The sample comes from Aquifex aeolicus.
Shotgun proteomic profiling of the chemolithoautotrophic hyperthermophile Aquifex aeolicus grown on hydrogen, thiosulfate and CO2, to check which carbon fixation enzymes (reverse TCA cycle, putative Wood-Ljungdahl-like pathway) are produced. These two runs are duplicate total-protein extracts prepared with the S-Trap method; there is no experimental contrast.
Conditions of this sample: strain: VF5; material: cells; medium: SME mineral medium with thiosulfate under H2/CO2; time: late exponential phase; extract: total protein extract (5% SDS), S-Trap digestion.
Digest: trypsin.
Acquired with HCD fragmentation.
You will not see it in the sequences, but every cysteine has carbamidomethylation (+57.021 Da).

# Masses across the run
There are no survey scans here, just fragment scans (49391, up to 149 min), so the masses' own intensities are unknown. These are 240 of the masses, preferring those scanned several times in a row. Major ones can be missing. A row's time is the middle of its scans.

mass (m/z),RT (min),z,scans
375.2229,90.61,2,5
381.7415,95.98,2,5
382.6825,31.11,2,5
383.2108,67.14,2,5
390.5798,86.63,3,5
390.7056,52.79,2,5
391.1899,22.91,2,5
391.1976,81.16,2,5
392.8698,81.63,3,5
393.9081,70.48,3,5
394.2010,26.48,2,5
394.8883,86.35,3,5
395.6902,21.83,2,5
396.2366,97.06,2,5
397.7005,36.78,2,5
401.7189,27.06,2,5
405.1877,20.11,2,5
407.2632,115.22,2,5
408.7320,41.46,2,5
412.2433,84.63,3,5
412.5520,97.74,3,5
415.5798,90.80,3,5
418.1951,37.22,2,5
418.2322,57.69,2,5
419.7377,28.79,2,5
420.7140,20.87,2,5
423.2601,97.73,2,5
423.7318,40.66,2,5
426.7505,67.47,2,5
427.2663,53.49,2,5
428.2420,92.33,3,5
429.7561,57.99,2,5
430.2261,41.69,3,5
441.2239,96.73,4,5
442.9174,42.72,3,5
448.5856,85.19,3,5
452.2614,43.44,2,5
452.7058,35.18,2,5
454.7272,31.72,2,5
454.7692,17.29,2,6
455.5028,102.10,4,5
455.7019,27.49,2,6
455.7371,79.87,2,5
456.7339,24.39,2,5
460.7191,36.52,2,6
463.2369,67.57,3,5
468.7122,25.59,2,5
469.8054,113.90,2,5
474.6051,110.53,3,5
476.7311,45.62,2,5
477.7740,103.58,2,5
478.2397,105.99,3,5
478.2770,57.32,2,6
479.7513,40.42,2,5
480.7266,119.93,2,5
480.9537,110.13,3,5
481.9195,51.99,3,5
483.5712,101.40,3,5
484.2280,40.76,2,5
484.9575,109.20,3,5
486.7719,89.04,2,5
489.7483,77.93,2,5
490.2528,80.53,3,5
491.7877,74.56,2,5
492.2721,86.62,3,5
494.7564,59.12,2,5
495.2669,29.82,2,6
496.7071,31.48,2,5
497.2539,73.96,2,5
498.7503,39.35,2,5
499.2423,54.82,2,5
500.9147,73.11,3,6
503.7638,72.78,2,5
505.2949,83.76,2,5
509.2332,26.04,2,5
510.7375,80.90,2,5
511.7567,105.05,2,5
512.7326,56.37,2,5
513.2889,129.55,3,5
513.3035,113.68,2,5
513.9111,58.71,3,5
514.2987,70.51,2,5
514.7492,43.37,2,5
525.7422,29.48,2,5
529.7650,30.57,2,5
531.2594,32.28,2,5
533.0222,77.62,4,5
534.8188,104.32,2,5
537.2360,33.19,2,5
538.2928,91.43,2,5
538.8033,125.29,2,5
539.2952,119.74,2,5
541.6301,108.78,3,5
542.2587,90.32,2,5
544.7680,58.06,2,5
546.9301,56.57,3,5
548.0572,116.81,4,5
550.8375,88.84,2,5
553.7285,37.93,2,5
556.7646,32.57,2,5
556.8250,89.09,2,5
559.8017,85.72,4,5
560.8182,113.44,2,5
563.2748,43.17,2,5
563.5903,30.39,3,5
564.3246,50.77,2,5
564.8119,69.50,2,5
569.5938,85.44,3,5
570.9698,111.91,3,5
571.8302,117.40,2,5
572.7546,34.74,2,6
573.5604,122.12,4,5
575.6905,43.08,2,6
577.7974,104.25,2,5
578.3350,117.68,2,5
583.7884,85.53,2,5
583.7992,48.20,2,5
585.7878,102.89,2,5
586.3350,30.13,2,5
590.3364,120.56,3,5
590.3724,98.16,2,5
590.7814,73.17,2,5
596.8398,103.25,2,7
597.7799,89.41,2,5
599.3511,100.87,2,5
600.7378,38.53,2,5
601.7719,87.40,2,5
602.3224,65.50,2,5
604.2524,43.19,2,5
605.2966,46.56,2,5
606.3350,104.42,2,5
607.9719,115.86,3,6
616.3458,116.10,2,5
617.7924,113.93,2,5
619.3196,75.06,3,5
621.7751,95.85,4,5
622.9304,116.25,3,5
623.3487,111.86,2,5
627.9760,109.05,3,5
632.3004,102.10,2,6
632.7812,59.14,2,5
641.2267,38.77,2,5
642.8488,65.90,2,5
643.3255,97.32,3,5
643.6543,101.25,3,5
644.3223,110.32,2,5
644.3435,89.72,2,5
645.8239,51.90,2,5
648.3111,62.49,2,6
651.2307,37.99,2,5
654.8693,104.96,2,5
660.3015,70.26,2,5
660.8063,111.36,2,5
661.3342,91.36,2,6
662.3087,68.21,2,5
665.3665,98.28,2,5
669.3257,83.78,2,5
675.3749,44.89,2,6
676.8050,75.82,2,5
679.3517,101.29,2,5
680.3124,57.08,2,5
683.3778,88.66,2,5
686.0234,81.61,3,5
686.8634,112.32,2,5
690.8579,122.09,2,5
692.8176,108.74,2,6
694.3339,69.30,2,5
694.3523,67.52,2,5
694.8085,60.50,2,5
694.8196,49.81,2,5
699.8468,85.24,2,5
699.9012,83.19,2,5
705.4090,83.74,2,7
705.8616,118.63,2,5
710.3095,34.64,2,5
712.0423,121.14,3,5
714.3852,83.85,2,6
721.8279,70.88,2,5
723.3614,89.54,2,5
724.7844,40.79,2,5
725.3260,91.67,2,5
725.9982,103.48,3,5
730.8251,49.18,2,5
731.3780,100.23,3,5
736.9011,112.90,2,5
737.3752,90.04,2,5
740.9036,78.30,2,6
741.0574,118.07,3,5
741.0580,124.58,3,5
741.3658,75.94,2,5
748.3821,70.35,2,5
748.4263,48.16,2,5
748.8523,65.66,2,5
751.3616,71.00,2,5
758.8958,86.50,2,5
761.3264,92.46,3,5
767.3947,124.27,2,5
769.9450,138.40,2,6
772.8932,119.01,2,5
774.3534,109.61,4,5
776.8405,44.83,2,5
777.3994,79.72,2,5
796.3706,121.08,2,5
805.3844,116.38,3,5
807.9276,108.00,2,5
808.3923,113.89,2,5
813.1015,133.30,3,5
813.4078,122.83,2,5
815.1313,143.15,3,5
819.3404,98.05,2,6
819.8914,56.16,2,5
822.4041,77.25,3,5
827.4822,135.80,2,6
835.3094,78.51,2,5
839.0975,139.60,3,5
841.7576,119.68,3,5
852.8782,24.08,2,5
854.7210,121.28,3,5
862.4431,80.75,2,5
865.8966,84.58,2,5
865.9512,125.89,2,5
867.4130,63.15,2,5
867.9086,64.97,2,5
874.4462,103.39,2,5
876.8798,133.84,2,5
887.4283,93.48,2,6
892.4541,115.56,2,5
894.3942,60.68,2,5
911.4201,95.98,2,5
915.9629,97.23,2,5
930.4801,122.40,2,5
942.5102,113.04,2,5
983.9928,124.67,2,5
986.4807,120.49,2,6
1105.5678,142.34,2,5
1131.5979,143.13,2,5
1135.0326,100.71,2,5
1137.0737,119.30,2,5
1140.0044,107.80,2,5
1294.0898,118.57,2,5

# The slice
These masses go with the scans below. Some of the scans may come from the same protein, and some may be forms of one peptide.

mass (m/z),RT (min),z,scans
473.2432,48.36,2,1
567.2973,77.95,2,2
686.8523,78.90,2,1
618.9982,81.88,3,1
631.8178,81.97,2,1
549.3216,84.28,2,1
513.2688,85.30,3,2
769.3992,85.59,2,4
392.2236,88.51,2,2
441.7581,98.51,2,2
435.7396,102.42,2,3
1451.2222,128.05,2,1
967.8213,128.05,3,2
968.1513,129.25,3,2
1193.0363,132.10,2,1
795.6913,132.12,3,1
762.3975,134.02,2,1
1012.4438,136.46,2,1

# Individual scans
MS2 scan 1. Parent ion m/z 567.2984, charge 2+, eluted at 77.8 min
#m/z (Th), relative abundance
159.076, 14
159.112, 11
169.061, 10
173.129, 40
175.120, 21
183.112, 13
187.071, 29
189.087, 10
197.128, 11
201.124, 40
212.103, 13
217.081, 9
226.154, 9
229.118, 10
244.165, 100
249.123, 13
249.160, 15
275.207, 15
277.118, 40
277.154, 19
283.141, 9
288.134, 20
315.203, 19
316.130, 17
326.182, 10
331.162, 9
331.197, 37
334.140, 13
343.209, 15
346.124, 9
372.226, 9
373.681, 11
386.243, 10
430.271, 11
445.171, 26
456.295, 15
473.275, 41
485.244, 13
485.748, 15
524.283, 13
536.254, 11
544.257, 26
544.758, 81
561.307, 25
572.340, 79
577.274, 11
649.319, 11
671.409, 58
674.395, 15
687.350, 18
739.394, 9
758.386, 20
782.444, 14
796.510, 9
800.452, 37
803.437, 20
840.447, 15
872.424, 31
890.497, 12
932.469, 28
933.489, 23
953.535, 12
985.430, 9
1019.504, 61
Identified fragments: a2 159.076; b2-H2O 169.061; b2 187.071; y2-H2O 226.154; y2 244.165; y3 315.203; b3-H2O 316.130; b3 334.140; y4 386.243; b4-H2O 445.171; y5 473.275; y6 572.340; y7 671.409; y8-H2O 782.444; y8 800.452; b9-H2O 872.424
Proposed sequence: EGFEVVSAAPK (good)
Source protein: Protease I (pfpI, O66869)

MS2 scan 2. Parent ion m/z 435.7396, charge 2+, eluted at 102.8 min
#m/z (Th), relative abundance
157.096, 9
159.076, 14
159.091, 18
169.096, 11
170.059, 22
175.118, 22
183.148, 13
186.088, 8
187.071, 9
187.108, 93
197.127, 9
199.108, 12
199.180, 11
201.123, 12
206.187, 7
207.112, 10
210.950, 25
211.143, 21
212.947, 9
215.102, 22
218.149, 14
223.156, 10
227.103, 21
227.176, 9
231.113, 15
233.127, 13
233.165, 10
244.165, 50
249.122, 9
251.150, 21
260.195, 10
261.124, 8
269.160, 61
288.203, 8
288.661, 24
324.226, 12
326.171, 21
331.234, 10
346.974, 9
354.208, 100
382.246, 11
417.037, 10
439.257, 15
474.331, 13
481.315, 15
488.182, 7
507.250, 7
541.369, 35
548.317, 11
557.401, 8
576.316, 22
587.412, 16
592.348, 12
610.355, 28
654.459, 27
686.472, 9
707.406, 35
Identified fragments: a2 233.127; y2-H2O 251.150; b2 261.124; y2 269.160; internal-PEV 326.171; y6++ 354.208; y3 382.246; internal-PEVL 439.257; y4 481.315; internal-PEVLH 576.316; y5-H2O 592.348; y5 610.355; y6 707.406
Proposed sequence: YPEVLHI (firm)
Source protein: Protease I (pfpI, O66869)

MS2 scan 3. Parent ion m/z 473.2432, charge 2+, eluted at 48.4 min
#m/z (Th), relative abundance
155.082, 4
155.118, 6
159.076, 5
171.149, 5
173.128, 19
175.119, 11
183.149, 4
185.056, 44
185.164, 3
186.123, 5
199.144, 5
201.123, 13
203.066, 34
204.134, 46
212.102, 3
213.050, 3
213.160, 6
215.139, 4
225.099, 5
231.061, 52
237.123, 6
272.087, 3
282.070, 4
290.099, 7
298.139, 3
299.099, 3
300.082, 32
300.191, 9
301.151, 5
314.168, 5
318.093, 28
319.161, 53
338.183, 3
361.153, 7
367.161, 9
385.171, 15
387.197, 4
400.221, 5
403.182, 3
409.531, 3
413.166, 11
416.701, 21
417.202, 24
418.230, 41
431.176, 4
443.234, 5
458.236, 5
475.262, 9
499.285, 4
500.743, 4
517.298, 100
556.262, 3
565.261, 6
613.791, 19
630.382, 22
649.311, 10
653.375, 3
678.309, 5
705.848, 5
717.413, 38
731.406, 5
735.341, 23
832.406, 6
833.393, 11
Identified fragments: y1 175.119; a2 183.149; y3 387.197; y8++ 416.701; y4 458.236; y7 735.341
Proposed sequence: IPGGYAPDR (good)
Source protein: Protease I (pfpI, O66869)

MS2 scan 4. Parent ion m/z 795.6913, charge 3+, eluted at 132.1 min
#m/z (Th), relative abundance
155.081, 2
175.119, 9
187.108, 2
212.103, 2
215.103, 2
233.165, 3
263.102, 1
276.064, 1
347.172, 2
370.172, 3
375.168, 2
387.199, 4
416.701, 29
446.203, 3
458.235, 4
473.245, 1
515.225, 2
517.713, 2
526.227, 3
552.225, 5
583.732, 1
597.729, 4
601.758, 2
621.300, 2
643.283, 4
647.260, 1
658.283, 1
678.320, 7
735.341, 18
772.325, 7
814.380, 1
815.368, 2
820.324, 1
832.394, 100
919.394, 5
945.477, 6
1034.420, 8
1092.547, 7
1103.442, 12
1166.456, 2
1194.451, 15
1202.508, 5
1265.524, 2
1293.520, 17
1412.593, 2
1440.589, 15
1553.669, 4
Relative to scan 3, this peptide measures about 1439.58 Da heavier. Shared peaks include that scan's y1, y3, y4, y7 and y8++.
Identified fragments: internal-PG 155.081; y1 175.119; a2 187.108; internal-PGG 212.103; b2 215.103; internal-FD 263.102; internal-DC 276.064; y3-NH3 370.172; internal-PGGY 375.168; y3 387.199; y8++ 416.701; internal-PGGYA 446.203; y4 458.235; y9++ 473.245; b4 515.225; b8++ 517.713; b9++ 597.729; y5 621.300; b5 643.283; b10++ 647.260; y6 678.320; y7 735.341; b6 772.325; y8-H2O 814.380; y8-NH3 815.368; y8 832.394; b7 919.394; y9 945.477; b8 1034.420; y10 1092.547; a9 1166.456; b9 1194.451; a10 1265.524; b10 1293.520; a11 1412.593; b11 1440.589; b12 1553.669
Proposed sequence: DVYHQEFDCVFIPGGYAPDR (firm)
Source protein: Protease I (pfpI, O66869)

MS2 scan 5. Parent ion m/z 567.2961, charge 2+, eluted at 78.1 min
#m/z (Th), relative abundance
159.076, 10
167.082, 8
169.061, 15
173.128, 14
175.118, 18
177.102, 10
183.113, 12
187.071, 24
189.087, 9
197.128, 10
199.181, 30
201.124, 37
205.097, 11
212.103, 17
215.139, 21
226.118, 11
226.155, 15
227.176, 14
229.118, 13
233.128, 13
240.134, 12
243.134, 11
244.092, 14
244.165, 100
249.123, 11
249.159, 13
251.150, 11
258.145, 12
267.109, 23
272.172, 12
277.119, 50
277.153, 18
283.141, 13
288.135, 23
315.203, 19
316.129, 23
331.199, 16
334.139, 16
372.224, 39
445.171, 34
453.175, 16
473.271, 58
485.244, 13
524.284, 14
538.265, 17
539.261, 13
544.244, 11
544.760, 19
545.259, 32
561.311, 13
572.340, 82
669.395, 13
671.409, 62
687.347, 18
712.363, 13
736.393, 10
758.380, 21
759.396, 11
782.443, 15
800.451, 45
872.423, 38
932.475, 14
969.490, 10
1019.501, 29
The same precursor as scan 1 and at about the same time. Recurring here: scan 1's b2, b3, y2, y3, y5, y6, y7 and y8.
Identified fragments: a2 159.076; b2-H2O 169.061; internal-GF-CO 177.102; b2 187.071; internal-EV-CO 201.124; internal-GF 205.097; y2-H2O 226.155; internal-EV 229.118; internal-AAP 240.134; y2 244.165; internal-FE-CO 249.123; internal-VSA 258.145; internal-FE 277.119; y3 315.203; b3-H2O 316.129; b3 334.139; b4-H2O 445.171; y5 473.271; b5-H2O 544.244; y6 572.340; y7 671.409; y8-H2O 782.443; y8 800.451; b9-H2O 872.423
Proposed sequence: EGFEVVSAAPK (firm)
Source protein: Protease I (pfpI, O66869)

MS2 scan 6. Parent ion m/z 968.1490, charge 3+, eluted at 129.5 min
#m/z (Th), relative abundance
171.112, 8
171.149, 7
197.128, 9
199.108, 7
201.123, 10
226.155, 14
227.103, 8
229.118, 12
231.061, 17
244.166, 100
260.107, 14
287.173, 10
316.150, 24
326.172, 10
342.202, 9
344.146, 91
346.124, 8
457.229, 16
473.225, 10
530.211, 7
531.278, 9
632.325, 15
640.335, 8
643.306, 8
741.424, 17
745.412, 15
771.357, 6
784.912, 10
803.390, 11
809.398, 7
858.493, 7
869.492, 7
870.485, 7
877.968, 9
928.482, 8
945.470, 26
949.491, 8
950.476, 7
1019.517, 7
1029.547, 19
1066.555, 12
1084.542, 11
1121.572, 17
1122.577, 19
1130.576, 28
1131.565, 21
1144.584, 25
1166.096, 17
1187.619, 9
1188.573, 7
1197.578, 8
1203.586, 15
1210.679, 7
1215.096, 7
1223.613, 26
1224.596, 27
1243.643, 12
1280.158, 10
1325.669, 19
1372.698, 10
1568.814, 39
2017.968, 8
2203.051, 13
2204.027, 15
Identified fragments: internal-PV 197.128; internal-DL-CO 201.123; y2-H2O 226.155; internal-DL 229.118; b2 231.061; y2 244.166; internal-TGK 287.173; a3 316.150; internal-PVE 326.172; internal-DLI 342.202; b3 344.146; b4 457.229; y5 531.278; y6 632.325; y7 745.412; b8 771.357; y15++ 784.912; y8 858.493; y10 1029.547; y20++ 1066.555; y22-H2O++ 1121.572; y22++ 1130.576; y11 1144.584; y23++ 1166.096; y24-NH3++ 1215.096; y24++ 1223.613; y12 1243.643; y25++ 1280.158; y13 1372.698; y15 1568.814
Proposed sequence: DDLIN(deam)AGANYTGKPVEVDGNLITATDPK (firm)
Source protein: Protease I (pfpI, O66869)

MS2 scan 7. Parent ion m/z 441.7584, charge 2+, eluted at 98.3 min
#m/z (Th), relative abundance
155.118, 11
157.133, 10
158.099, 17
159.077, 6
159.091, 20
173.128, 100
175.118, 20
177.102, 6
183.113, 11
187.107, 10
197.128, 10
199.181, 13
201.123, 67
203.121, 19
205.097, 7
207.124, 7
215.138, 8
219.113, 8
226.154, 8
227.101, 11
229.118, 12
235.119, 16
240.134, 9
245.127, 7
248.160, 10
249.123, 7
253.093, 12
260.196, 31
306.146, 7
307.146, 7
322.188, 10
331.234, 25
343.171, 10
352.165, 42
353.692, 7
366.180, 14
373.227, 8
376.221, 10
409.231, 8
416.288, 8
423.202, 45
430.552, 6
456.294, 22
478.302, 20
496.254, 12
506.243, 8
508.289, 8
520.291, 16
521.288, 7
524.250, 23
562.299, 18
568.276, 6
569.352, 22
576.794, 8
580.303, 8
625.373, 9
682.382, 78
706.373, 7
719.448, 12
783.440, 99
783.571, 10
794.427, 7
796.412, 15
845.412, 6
Identified fragments: internal-TG 159.077; a2 173.128; internal-GF-CO 177.102; b2-H2O 183.113; b2 201.123; internal-GF 205.097; internal-FA 219.113; b3-H2O 240.134; y2 260.196; internal-TGF 306.146; y3 331.234; internal-GFF 352.165; internal-FFA 366.180; internal-GFFA 423.202; y4 478.302; y5 625.373; y7 783.440
Proposed sequence: VTGFFAIK (firm)
Source protein: Protease I (pfpI, O66869)

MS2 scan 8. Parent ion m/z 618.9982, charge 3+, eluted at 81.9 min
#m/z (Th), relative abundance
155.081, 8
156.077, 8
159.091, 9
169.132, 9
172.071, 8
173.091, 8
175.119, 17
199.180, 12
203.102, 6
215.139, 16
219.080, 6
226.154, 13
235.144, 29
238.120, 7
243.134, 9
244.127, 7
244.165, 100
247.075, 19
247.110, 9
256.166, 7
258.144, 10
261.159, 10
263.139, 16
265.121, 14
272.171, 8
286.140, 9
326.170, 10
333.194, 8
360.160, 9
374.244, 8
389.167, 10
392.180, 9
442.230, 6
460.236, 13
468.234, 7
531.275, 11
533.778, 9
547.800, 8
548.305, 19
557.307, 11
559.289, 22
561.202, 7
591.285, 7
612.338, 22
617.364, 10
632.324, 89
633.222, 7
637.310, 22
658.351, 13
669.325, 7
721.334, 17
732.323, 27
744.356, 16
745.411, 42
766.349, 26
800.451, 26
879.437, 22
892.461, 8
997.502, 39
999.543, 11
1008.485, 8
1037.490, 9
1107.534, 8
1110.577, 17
Relative to scan 6, the neutral mass is about 1047.45 Da lighter. Recurring here: that scan's y2, y5, y6 and y7.
Identified fragments: y2-H2O 226.154; y2 244.165; internal-PVE 326.170; internal-TATD 389.167; b9++ 442.230; y4 460.236; y5 531.275; b6 612.338; y6 632.324; y7 745.411; b10 997.502; b11 1110.577
Proposed sequence: TGKPVEVDGNLITATDPK (good)
Source protein: Protease I (pfpI, O66869)

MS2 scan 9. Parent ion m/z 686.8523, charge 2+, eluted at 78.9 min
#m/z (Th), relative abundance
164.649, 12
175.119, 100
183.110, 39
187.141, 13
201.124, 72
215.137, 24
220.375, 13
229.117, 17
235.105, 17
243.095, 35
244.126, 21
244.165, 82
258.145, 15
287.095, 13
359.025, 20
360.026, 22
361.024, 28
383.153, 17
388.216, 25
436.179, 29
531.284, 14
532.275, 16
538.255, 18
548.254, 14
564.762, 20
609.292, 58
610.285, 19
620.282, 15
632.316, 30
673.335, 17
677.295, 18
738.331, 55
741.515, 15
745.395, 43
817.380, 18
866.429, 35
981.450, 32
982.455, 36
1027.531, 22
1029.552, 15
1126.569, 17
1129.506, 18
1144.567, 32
Compared with scan 8, this peptide measures about 482.28 Da lighter. The peaks in common include that scan's y2, y5, y6 and y7.
Identified fragments: a2 201.124; b2 229.117; y2 244.165; internal-DGN 287.095; b4-H2O 383.153; y5 531.284; b6-H2O 610.285; y6 632.316; y7 745.395; y10 1029.552; y11-H2O 1126.569; y11 1144.567
Proposed sequence: EVDGNLITATDPK (firm)
Source protein: Protease I (pfpI, O66869)

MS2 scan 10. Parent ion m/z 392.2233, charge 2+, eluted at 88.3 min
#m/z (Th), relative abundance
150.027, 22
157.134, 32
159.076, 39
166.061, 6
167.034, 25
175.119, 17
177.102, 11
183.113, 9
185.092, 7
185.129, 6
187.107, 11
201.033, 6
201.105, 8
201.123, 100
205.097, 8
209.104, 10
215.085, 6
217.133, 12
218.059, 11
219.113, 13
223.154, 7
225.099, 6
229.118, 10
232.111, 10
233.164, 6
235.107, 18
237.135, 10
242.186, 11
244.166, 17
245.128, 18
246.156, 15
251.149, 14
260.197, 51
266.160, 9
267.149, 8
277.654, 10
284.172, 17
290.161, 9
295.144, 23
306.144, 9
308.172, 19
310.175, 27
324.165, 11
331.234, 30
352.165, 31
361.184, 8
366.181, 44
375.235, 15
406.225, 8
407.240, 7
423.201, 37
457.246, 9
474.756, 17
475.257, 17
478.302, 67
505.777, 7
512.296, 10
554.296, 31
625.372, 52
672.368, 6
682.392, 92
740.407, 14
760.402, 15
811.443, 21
Relative to scan 7, this peptide measures about 99.07 Da lighter. Recurring here: that scan's y2, y3, y4 and y5.
Identified fragments: b2 159.076; y2-H2O 242.186; y2 260.197; b3 306.144; y3 331.234; internal-GFF 352.165; internal-FFA 366.181; internal-GFFA 423.201; y4 478.302; y5 625.372; y6 682.392
Proposed sequence: TGFFAIK (firm)
Source protein: Protease I (pfpI, O66869)

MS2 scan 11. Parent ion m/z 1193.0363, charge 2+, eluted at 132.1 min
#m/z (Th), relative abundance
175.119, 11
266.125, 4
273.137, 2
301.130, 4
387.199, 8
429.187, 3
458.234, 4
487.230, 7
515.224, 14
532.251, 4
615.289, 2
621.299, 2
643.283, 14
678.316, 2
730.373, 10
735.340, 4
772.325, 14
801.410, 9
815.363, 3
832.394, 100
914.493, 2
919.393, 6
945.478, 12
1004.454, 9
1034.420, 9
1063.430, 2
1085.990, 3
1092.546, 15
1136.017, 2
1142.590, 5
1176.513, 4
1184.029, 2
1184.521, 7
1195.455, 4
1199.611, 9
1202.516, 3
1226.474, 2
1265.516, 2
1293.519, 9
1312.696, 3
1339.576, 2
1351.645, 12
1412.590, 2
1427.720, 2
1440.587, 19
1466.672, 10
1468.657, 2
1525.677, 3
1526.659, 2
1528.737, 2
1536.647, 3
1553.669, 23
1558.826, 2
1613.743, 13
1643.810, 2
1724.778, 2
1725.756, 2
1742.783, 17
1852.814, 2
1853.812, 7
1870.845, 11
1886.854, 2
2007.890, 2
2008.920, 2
Same neutral mass as scan 4, in a different charge state and at about the same time. The peaks in common include scan 4's y3, y4, y5, y6, y7, y8, y9 and y10.
Identified fragments: y1 175.119; internal-HQ 266.125; internal-YH-CO 273.137; internal-YH 301.130; y3 387.199; internal-YHQ 429.187; y4 458.234; a4 487.230; b4 515.224; a5 615.289; y5 621.299; b5 643.283; y6 678.316; y7 735.340; b6 772.325; y8-NH3 815.363; y8 832.394; b7 919.393; y9 945.478; y17++ 1004.454; b8 1034.420; y18++ 1085.990; y10 1092.546; p-H2O++ 1184.029; p-NH3++ 1184.521; a10 1265.516; b10 1293.519; y12 1351.645; a11 1412.590; b11 1440.587; y13 1466.672; a12 1525.677; b12-NH3 1536.647; b12 1553.669; y14 1613.743; y15-H2O 1724.778; y15-NH3 1725.756; y15 1742.783; y16-NH3 1853.812; y16 1870.845; y17 2007.890
Proposed sequence: DVYHQEFDCVFIPGGYAPDR (firm)
Source protein: Protease I (pfpI, O66869)
Likely interfering peptide: VGDPMNEDTDLGPMIAPSELER (2+), giving y6 730.373; y7 801.410; y8 914.493; y10 1142.590; y11 1199.611; y12 1312.696; y13 1427.720

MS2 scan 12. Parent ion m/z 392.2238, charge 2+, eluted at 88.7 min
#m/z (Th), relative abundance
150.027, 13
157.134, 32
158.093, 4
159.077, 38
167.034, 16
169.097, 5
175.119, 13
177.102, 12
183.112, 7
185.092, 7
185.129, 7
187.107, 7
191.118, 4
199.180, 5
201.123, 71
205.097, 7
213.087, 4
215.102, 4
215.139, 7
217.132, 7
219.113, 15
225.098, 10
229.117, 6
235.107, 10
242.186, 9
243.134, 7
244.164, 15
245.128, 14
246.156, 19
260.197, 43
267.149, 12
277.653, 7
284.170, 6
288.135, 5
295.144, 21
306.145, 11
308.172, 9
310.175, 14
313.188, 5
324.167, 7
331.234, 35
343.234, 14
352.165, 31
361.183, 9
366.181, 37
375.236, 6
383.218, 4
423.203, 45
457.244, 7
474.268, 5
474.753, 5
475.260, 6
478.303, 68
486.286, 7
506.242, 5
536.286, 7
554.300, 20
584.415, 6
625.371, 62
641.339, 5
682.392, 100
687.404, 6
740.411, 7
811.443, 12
The same precursor as scan 10 and at about the same time. The peaks in common include scan 10's b2, b3, y2, y3, y4, y5 and y6.
Identified fragments: b2 159.077; y2-H2O 242.186; y2 260.197; b3-H2O 288.135; b3 306.145; y5++ 313.188; y3 331.234; internal-GFF 352.165; internal-FFA 366.181; p-H2O++ 383.218; internal-GFFA 423.203; y4 478.303; b5-H2O 506.242; y5 625.371; y6 682.392
Proposed sequence: TGFFAIK (firm)
Source protein: Protease I (pfpI, O66869)

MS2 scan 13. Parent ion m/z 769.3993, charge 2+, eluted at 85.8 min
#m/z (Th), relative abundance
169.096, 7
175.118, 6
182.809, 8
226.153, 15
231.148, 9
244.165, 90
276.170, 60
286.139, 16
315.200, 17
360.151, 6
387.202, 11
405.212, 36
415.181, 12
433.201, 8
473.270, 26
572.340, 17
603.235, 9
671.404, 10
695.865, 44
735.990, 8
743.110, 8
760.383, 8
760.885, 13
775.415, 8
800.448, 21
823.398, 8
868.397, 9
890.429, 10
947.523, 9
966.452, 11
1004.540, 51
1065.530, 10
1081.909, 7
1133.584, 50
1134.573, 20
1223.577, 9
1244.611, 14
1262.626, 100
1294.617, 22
Against scan 1, this peptide measures about 404.20 Da heavier. Recurring here: that scan's y2, y3, y5, y6, y7 and y8.
Identified fragments: internal-AP 169.096; y2-H2O 226.153; y2 244.165; b2 276.170; y3 315.200; b3-H2O 387.202; b3 405.212; y5 473.270; y6 572.340; y7 671.404; y13++ 695.865; p-H2O++ 760.383; p-NH3++ 760.885; y8 800.448; y9 947.523; b8 966.452; y10 1004.540; b9 1065.530; y11 1133.584; b11 1223.577; y12-H2O 1244.611; y12 1262.626; b12 1294.617
Proposed sequence: FKEEGFEVVSAAPK (firm)
Source protein: Protease I (pfpI, O66869)

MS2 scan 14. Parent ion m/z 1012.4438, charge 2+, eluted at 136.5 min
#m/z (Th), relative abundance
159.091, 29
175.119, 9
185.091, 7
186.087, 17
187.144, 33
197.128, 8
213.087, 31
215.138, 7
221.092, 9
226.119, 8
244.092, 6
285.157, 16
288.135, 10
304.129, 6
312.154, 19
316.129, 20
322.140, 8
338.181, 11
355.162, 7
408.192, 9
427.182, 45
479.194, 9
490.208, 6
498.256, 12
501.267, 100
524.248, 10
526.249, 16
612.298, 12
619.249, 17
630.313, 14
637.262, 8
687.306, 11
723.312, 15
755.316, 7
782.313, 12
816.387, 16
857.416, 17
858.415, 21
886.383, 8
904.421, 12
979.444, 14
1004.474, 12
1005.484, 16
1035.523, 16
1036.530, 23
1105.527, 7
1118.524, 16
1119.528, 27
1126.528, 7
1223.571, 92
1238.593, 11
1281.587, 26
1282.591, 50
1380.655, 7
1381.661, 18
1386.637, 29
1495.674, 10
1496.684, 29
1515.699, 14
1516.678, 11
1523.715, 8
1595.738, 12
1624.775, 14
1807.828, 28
Identified fragments: none
Proposed sequence: unidentified

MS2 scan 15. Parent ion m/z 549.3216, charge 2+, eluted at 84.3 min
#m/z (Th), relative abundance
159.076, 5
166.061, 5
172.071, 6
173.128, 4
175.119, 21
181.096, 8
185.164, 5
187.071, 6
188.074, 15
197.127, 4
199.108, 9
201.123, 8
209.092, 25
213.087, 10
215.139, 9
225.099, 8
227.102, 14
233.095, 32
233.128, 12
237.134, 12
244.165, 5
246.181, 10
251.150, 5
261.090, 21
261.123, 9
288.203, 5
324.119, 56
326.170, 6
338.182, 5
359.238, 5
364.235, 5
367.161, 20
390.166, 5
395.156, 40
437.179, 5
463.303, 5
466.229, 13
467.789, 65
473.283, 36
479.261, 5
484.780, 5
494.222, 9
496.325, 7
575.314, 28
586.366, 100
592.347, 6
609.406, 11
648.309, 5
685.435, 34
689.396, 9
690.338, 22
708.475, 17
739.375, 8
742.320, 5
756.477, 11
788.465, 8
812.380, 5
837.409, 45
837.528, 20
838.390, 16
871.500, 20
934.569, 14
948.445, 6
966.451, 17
Relative to scan 2, this peptide measures about 227.16 Da heavier. Recurring here: that scan's b2. Moved by the same mass, divided by the ion's charge: scan 2's y2 to 496.325 (y4 here), y3 to 609.406 (y5 here), y4 to 708.475 (y6 here), y6 to 934.569 (y8 here), y6++ to 467.789 (y8++ here).
Identified fragments: a2 233.128; y2 246.181; b2 261.123; b3 390.166; y8++ 467.789; y4 496.325; y5 609.406; y6 708.475; b6 739.375; y8 934.569
Proposed sequence: YPEVLHIVK (firm)
Source protein: Protease I (pfpI, O66869)

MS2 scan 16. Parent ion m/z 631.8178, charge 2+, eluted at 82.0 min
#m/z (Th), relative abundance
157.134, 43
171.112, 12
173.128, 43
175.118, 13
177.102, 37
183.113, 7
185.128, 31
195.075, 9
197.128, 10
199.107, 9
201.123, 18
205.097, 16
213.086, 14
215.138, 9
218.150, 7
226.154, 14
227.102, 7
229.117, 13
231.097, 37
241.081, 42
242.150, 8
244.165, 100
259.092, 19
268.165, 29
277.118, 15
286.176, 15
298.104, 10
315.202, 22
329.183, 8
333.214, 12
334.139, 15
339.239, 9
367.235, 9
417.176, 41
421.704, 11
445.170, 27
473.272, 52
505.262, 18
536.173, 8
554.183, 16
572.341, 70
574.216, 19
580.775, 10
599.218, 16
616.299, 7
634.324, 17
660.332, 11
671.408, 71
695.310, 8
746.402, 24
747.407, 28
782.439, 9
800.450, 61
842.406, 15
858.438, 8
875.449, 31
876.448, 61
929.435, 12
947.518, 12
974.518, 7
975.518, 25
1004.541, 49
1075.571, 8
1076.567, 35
Relative to scan 1, this peptide measures about 129.04 Da heavier. The peaks in common include that scan's y2, y3, y5, y6, y7 and y8.
Identified fragments: internal-GF-CO 177.102; internal-EV-CO 201.123; internal-GF 205.097; y2-H2O 226.154; internal-EV 229.117; a2 231.097; b2-H2O 241.081; y2 244.165; b2 259.092; internal-FE 277.118; b3-H2O 298.104; y3 315.202; internal-VSAA 329.183; internal-EGF 334.139; b4-H2O 445.170; y5 473.272; y6 572.341; b5-H2O 574.216; y7 671.408; y8-H2O 782.439; y8 800.450; y9 947.518; y10 1004.541
Proposed sequence: EEGFEVVSAAPK (firm)
Source protein: Protease I (pfpI, O66869)
Likely interfering peptide: ALTVEIQGDSVK (2+), giving b2 185.128; b3 286.176; y3 333.214; y5 505.262; y7 746.402; y8 875.449; y9 974.518

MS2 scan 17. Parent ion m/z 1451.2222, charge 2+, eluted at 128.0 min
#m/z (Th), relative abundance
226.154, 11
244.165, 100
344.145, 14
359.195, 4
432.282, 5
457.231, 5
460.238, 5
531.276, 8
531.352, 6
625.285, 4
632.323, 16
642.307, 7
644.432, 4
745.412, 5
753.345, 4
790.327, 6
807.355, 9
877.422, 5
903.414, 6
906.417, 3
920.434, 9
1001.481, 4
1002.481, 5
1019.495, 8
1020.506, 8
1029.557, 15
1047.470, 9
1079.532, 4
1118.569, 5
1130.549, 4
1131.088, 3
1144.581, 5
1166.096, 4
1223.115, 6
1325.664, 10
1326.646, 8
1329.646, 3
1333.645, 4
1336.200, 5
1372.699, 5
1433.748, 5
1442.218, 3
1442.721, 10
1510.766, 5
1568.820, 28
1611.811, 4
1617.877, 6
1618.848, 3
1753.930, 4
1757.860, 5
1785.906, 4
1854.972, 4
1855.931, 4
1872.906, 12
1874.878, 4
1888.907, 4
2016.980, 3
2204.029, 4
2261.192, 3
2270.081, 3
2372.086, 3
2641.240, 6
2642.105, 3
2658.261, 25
Compared with scan 6, the neutral mass is about 1.00 Da lighter. Recurring here: that scan's y5, y6, y7, y10, y11, y13, y15 and y23++. Shifted by that mass, divided by the ion's charge: that scan's y24++ to 1223.115.
Identified fragments: y2-H2O 226.154; y2 244.165; b3 344.145; y3 359.195; b4 457.231; y4 460.238; y5 531.276; b6-NH3 625.285; y6 632.323; b6 642.307; y7 745.412; b8-NH3 753.345; y10 1029.557; b10 1047.470; y11 1144.581; y23++ 1166.096; y24++ 1223.115; b26++ 1329.646; b13 1333.645; y26++ 1336.200; y13 1372.699; p-H2O++ 1442.218; p-NH3++ 1442.721; y15 1568.820; y17 1753.930; b17 1757.860; y18 1854.972; b18 1872.906; b26-NH3 2641.240; b26 2658.261
Proposed sequence: DDLINAGANYTGKPVEVDGNLITATDPK (firm)
Source protein: Protease I (pfpI, O66869)

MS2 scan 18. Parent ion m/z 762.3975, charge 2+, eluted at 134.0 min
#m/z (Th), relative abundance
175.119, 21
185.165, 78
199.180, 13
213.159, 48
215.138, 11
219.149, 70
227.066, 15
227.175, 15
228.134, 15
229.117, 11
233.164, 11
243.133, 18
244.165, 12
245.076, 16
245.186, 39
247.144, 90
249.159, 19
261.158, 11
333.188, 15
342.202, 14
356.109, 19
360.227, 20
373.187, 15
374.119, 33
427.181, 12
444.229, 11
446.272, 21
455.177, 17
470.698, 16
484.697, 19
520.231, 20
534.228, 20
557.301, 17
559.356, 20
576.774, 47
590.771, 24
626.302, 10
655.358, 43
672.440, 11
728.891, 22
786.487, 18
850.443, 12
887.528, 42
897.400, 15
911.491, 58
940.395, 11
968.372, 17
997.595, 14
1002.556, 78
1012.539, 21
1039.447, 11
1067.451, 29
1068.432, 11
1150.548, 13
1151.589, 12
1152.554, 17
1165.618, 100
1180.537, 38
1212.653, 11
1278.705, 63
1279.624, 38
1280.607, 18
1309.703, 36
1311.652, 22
Identified fragments: a2 185.165; b2 213.159; y2-H2O 227.175; y2 245.186; b3 373.187; b4 444.229; b10++ 590.771; b8 897.400; y10 1151.589; b10 1180.537; b11 1279.624; y11 1311.652
Proposed sequence: LVCAVCHGPWVLI (firm)
Source protein: Protease I (pfpI, O66869)

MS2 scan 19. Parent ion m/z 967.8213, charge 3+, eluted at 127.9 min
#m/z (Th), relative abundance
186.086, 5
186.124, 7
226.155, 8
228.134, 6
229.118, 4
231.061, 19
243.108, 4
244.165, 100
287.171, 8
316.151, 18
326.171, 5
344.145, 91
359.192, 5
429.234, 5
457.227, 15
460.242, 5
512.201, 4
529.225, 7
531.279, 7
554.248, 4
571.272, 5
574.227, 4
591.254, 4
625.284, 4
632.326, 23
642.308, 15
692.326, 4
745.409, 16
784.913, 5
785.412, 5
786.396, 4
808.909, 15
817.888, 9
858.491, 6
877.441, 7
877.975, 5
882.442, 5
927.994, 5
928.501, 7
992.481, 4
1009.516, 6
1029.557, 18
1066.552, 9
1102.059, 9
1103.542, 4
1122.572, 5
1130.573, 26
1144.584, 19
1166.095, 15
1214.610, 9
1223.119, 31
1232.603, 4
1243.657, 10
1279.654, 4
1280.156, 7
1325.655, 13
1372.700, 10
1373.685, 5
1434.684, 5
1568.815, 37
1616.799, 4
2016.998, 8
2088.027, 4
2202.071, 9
Same neutral mass as scan 17, at another charge and at about the same time. Shared peaks include scan 17's y6, y7, y10, y11, y13, y15, y23++ and y24++.
Identified fragments: internal-NA 186.086; internal-GK 186.124; y2-H2O 226.155; internal-IN 228.134; internal-DL 229.118; b2 231.061; internal-NAG 243.108; y2 244.165; internal-TGK 287.171; a3 316.151; internal-PVE 326.171; b3 344.145; y3 359.192; a4 429.234; b4 457.227; y4 460.242; y5 531.279; b5-NH3 554.248; b5 571.272; b6-NH3 625.284; y6 632.326; b6 642.308; y7 745.409; y15++ 784.913; y15++ M+1 785.412; y8 858.491; y18++ 927.994; y18++ M+1 928.501; y19++ 1009.516; y10 1029.557; y20++ 1066.552; y21++ 1102.059; y22++ 1130.573; y11 1144.584; y23++ 1166.095; y24-NH3++ 1214.610; y24++ 1223.119; y12 1243.657; y25++ 1279.654; y25++ M+1 1280.156; y13 1372.700; y15 1568.815
Proposed sequence: DDLINAGANYTGKPVEVDGNLITATDPK (firm)
Source protein: Protease I (pfpI, O66869)

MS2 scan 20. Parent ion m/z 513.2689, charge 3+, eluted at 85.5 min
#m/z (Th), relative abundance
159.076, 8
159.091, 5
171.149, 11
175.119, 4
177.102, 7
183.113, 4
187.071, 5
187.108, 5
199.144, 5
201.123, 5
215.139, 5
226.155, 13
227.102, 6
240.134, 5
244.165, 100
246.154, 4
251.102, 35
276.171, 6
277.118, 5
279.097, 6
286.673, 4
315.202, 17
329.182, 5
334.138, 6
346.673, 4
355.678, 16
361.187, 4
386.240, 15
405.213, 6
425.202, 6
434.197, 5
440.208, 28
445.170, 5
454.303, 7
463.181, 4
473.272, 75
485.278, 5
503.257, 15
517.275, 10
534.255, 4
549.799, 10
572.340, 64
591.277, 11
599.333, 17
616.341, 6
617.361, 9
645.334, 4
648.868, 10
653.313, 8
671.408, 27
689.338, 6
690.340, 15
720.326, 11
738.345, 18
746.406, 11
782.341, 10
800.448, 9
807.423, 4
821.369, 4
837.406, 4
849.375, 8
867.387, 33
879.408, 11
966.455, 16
The same neutral mass as scan 13, at another charge and at about the same time. Shared peaks include scan 13's b3, b8, y2, y3, y5, y6, y7 and y8.
Identified fragments: internal-SA 159.076; internal-VV-CO 171.149; internal-EG 187.071; internal-VS 187.108; internal-VV 199.144; y2-H2O 226.155; internal-AAP 240.134; y2 244.165; b2 276.171; internal-FE 277.118; y6++ 286.673; y3 315.202; internal-VSAA 329.182; internal-EGF 334.138; y4 386.240; b3 405.213; b7++ 434.197; internal-EEGF 463.181; y5 473.272; b4 534.255; y6 572.340; b5 591.277; y7 671.408; b6 738.345; y8 800.448; b7-H2O 849.375; b7 867.387; b8 966.455
Proposed sequence: FKEEGFEVVSAAPK (firm)
Source protein: Protease I (pfpI, O66869)

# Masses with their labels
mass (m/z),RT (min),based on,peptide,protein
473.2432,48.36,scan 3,IPGGYAPDR,pfpI
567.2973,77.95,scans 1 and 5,EGFEVVSAAPK,pfpI
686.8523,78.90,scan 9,EVDGNLITATDPK,pfpI
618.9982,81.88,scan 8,TGKPVEVDGNLITATDPK,pfpI
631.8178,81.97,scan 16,EEGFEVVSAAPK,pfpI
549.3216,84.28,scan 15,YPEVLHIVK,pfpI
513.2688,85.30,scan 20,FKEEGFEVVSAAPK,pfpI
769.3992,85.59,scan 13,FKEEGFEVVSAAPK,pfpI
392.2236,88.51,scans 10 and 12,TGFFAIK,pfpI
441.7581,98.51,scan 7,VTGFFAIK,pfpI
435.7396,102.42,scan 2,YPEVLHI,pfpI
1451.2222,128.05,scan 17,DDLINAGANYTGKPVEVDGNLITATDPK,pfpI
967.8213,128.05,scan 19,DDLINAGANYTGKPVEVDGNLITATDPK,pfpI
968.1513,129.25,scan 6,DDLIN(deam)AGANYTGKPVEVDGNLITATDPK,pfpI
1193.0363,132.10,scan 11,DVYHQEFDCVFIPGGYAPDR,pfpI
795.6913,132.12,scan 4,DVYHQEFDCVFIPGGYAPDR,pfpI
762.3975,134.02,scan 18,LVCAVCHGPWVLI,pfpI
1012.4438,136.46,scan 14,not assigned,-

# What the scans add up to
- Scans 1, 2, 3, 4, 5, 6, 7, 8, 9, 10, 11, 12, 13, 15, 16, 17, 18, 19 and 20: 13 peptides of Protease I (pfpI, O66869). These scans cover residues 24-37, 57-76, 80-88, 96-108 and 118-153 of its 167 residues.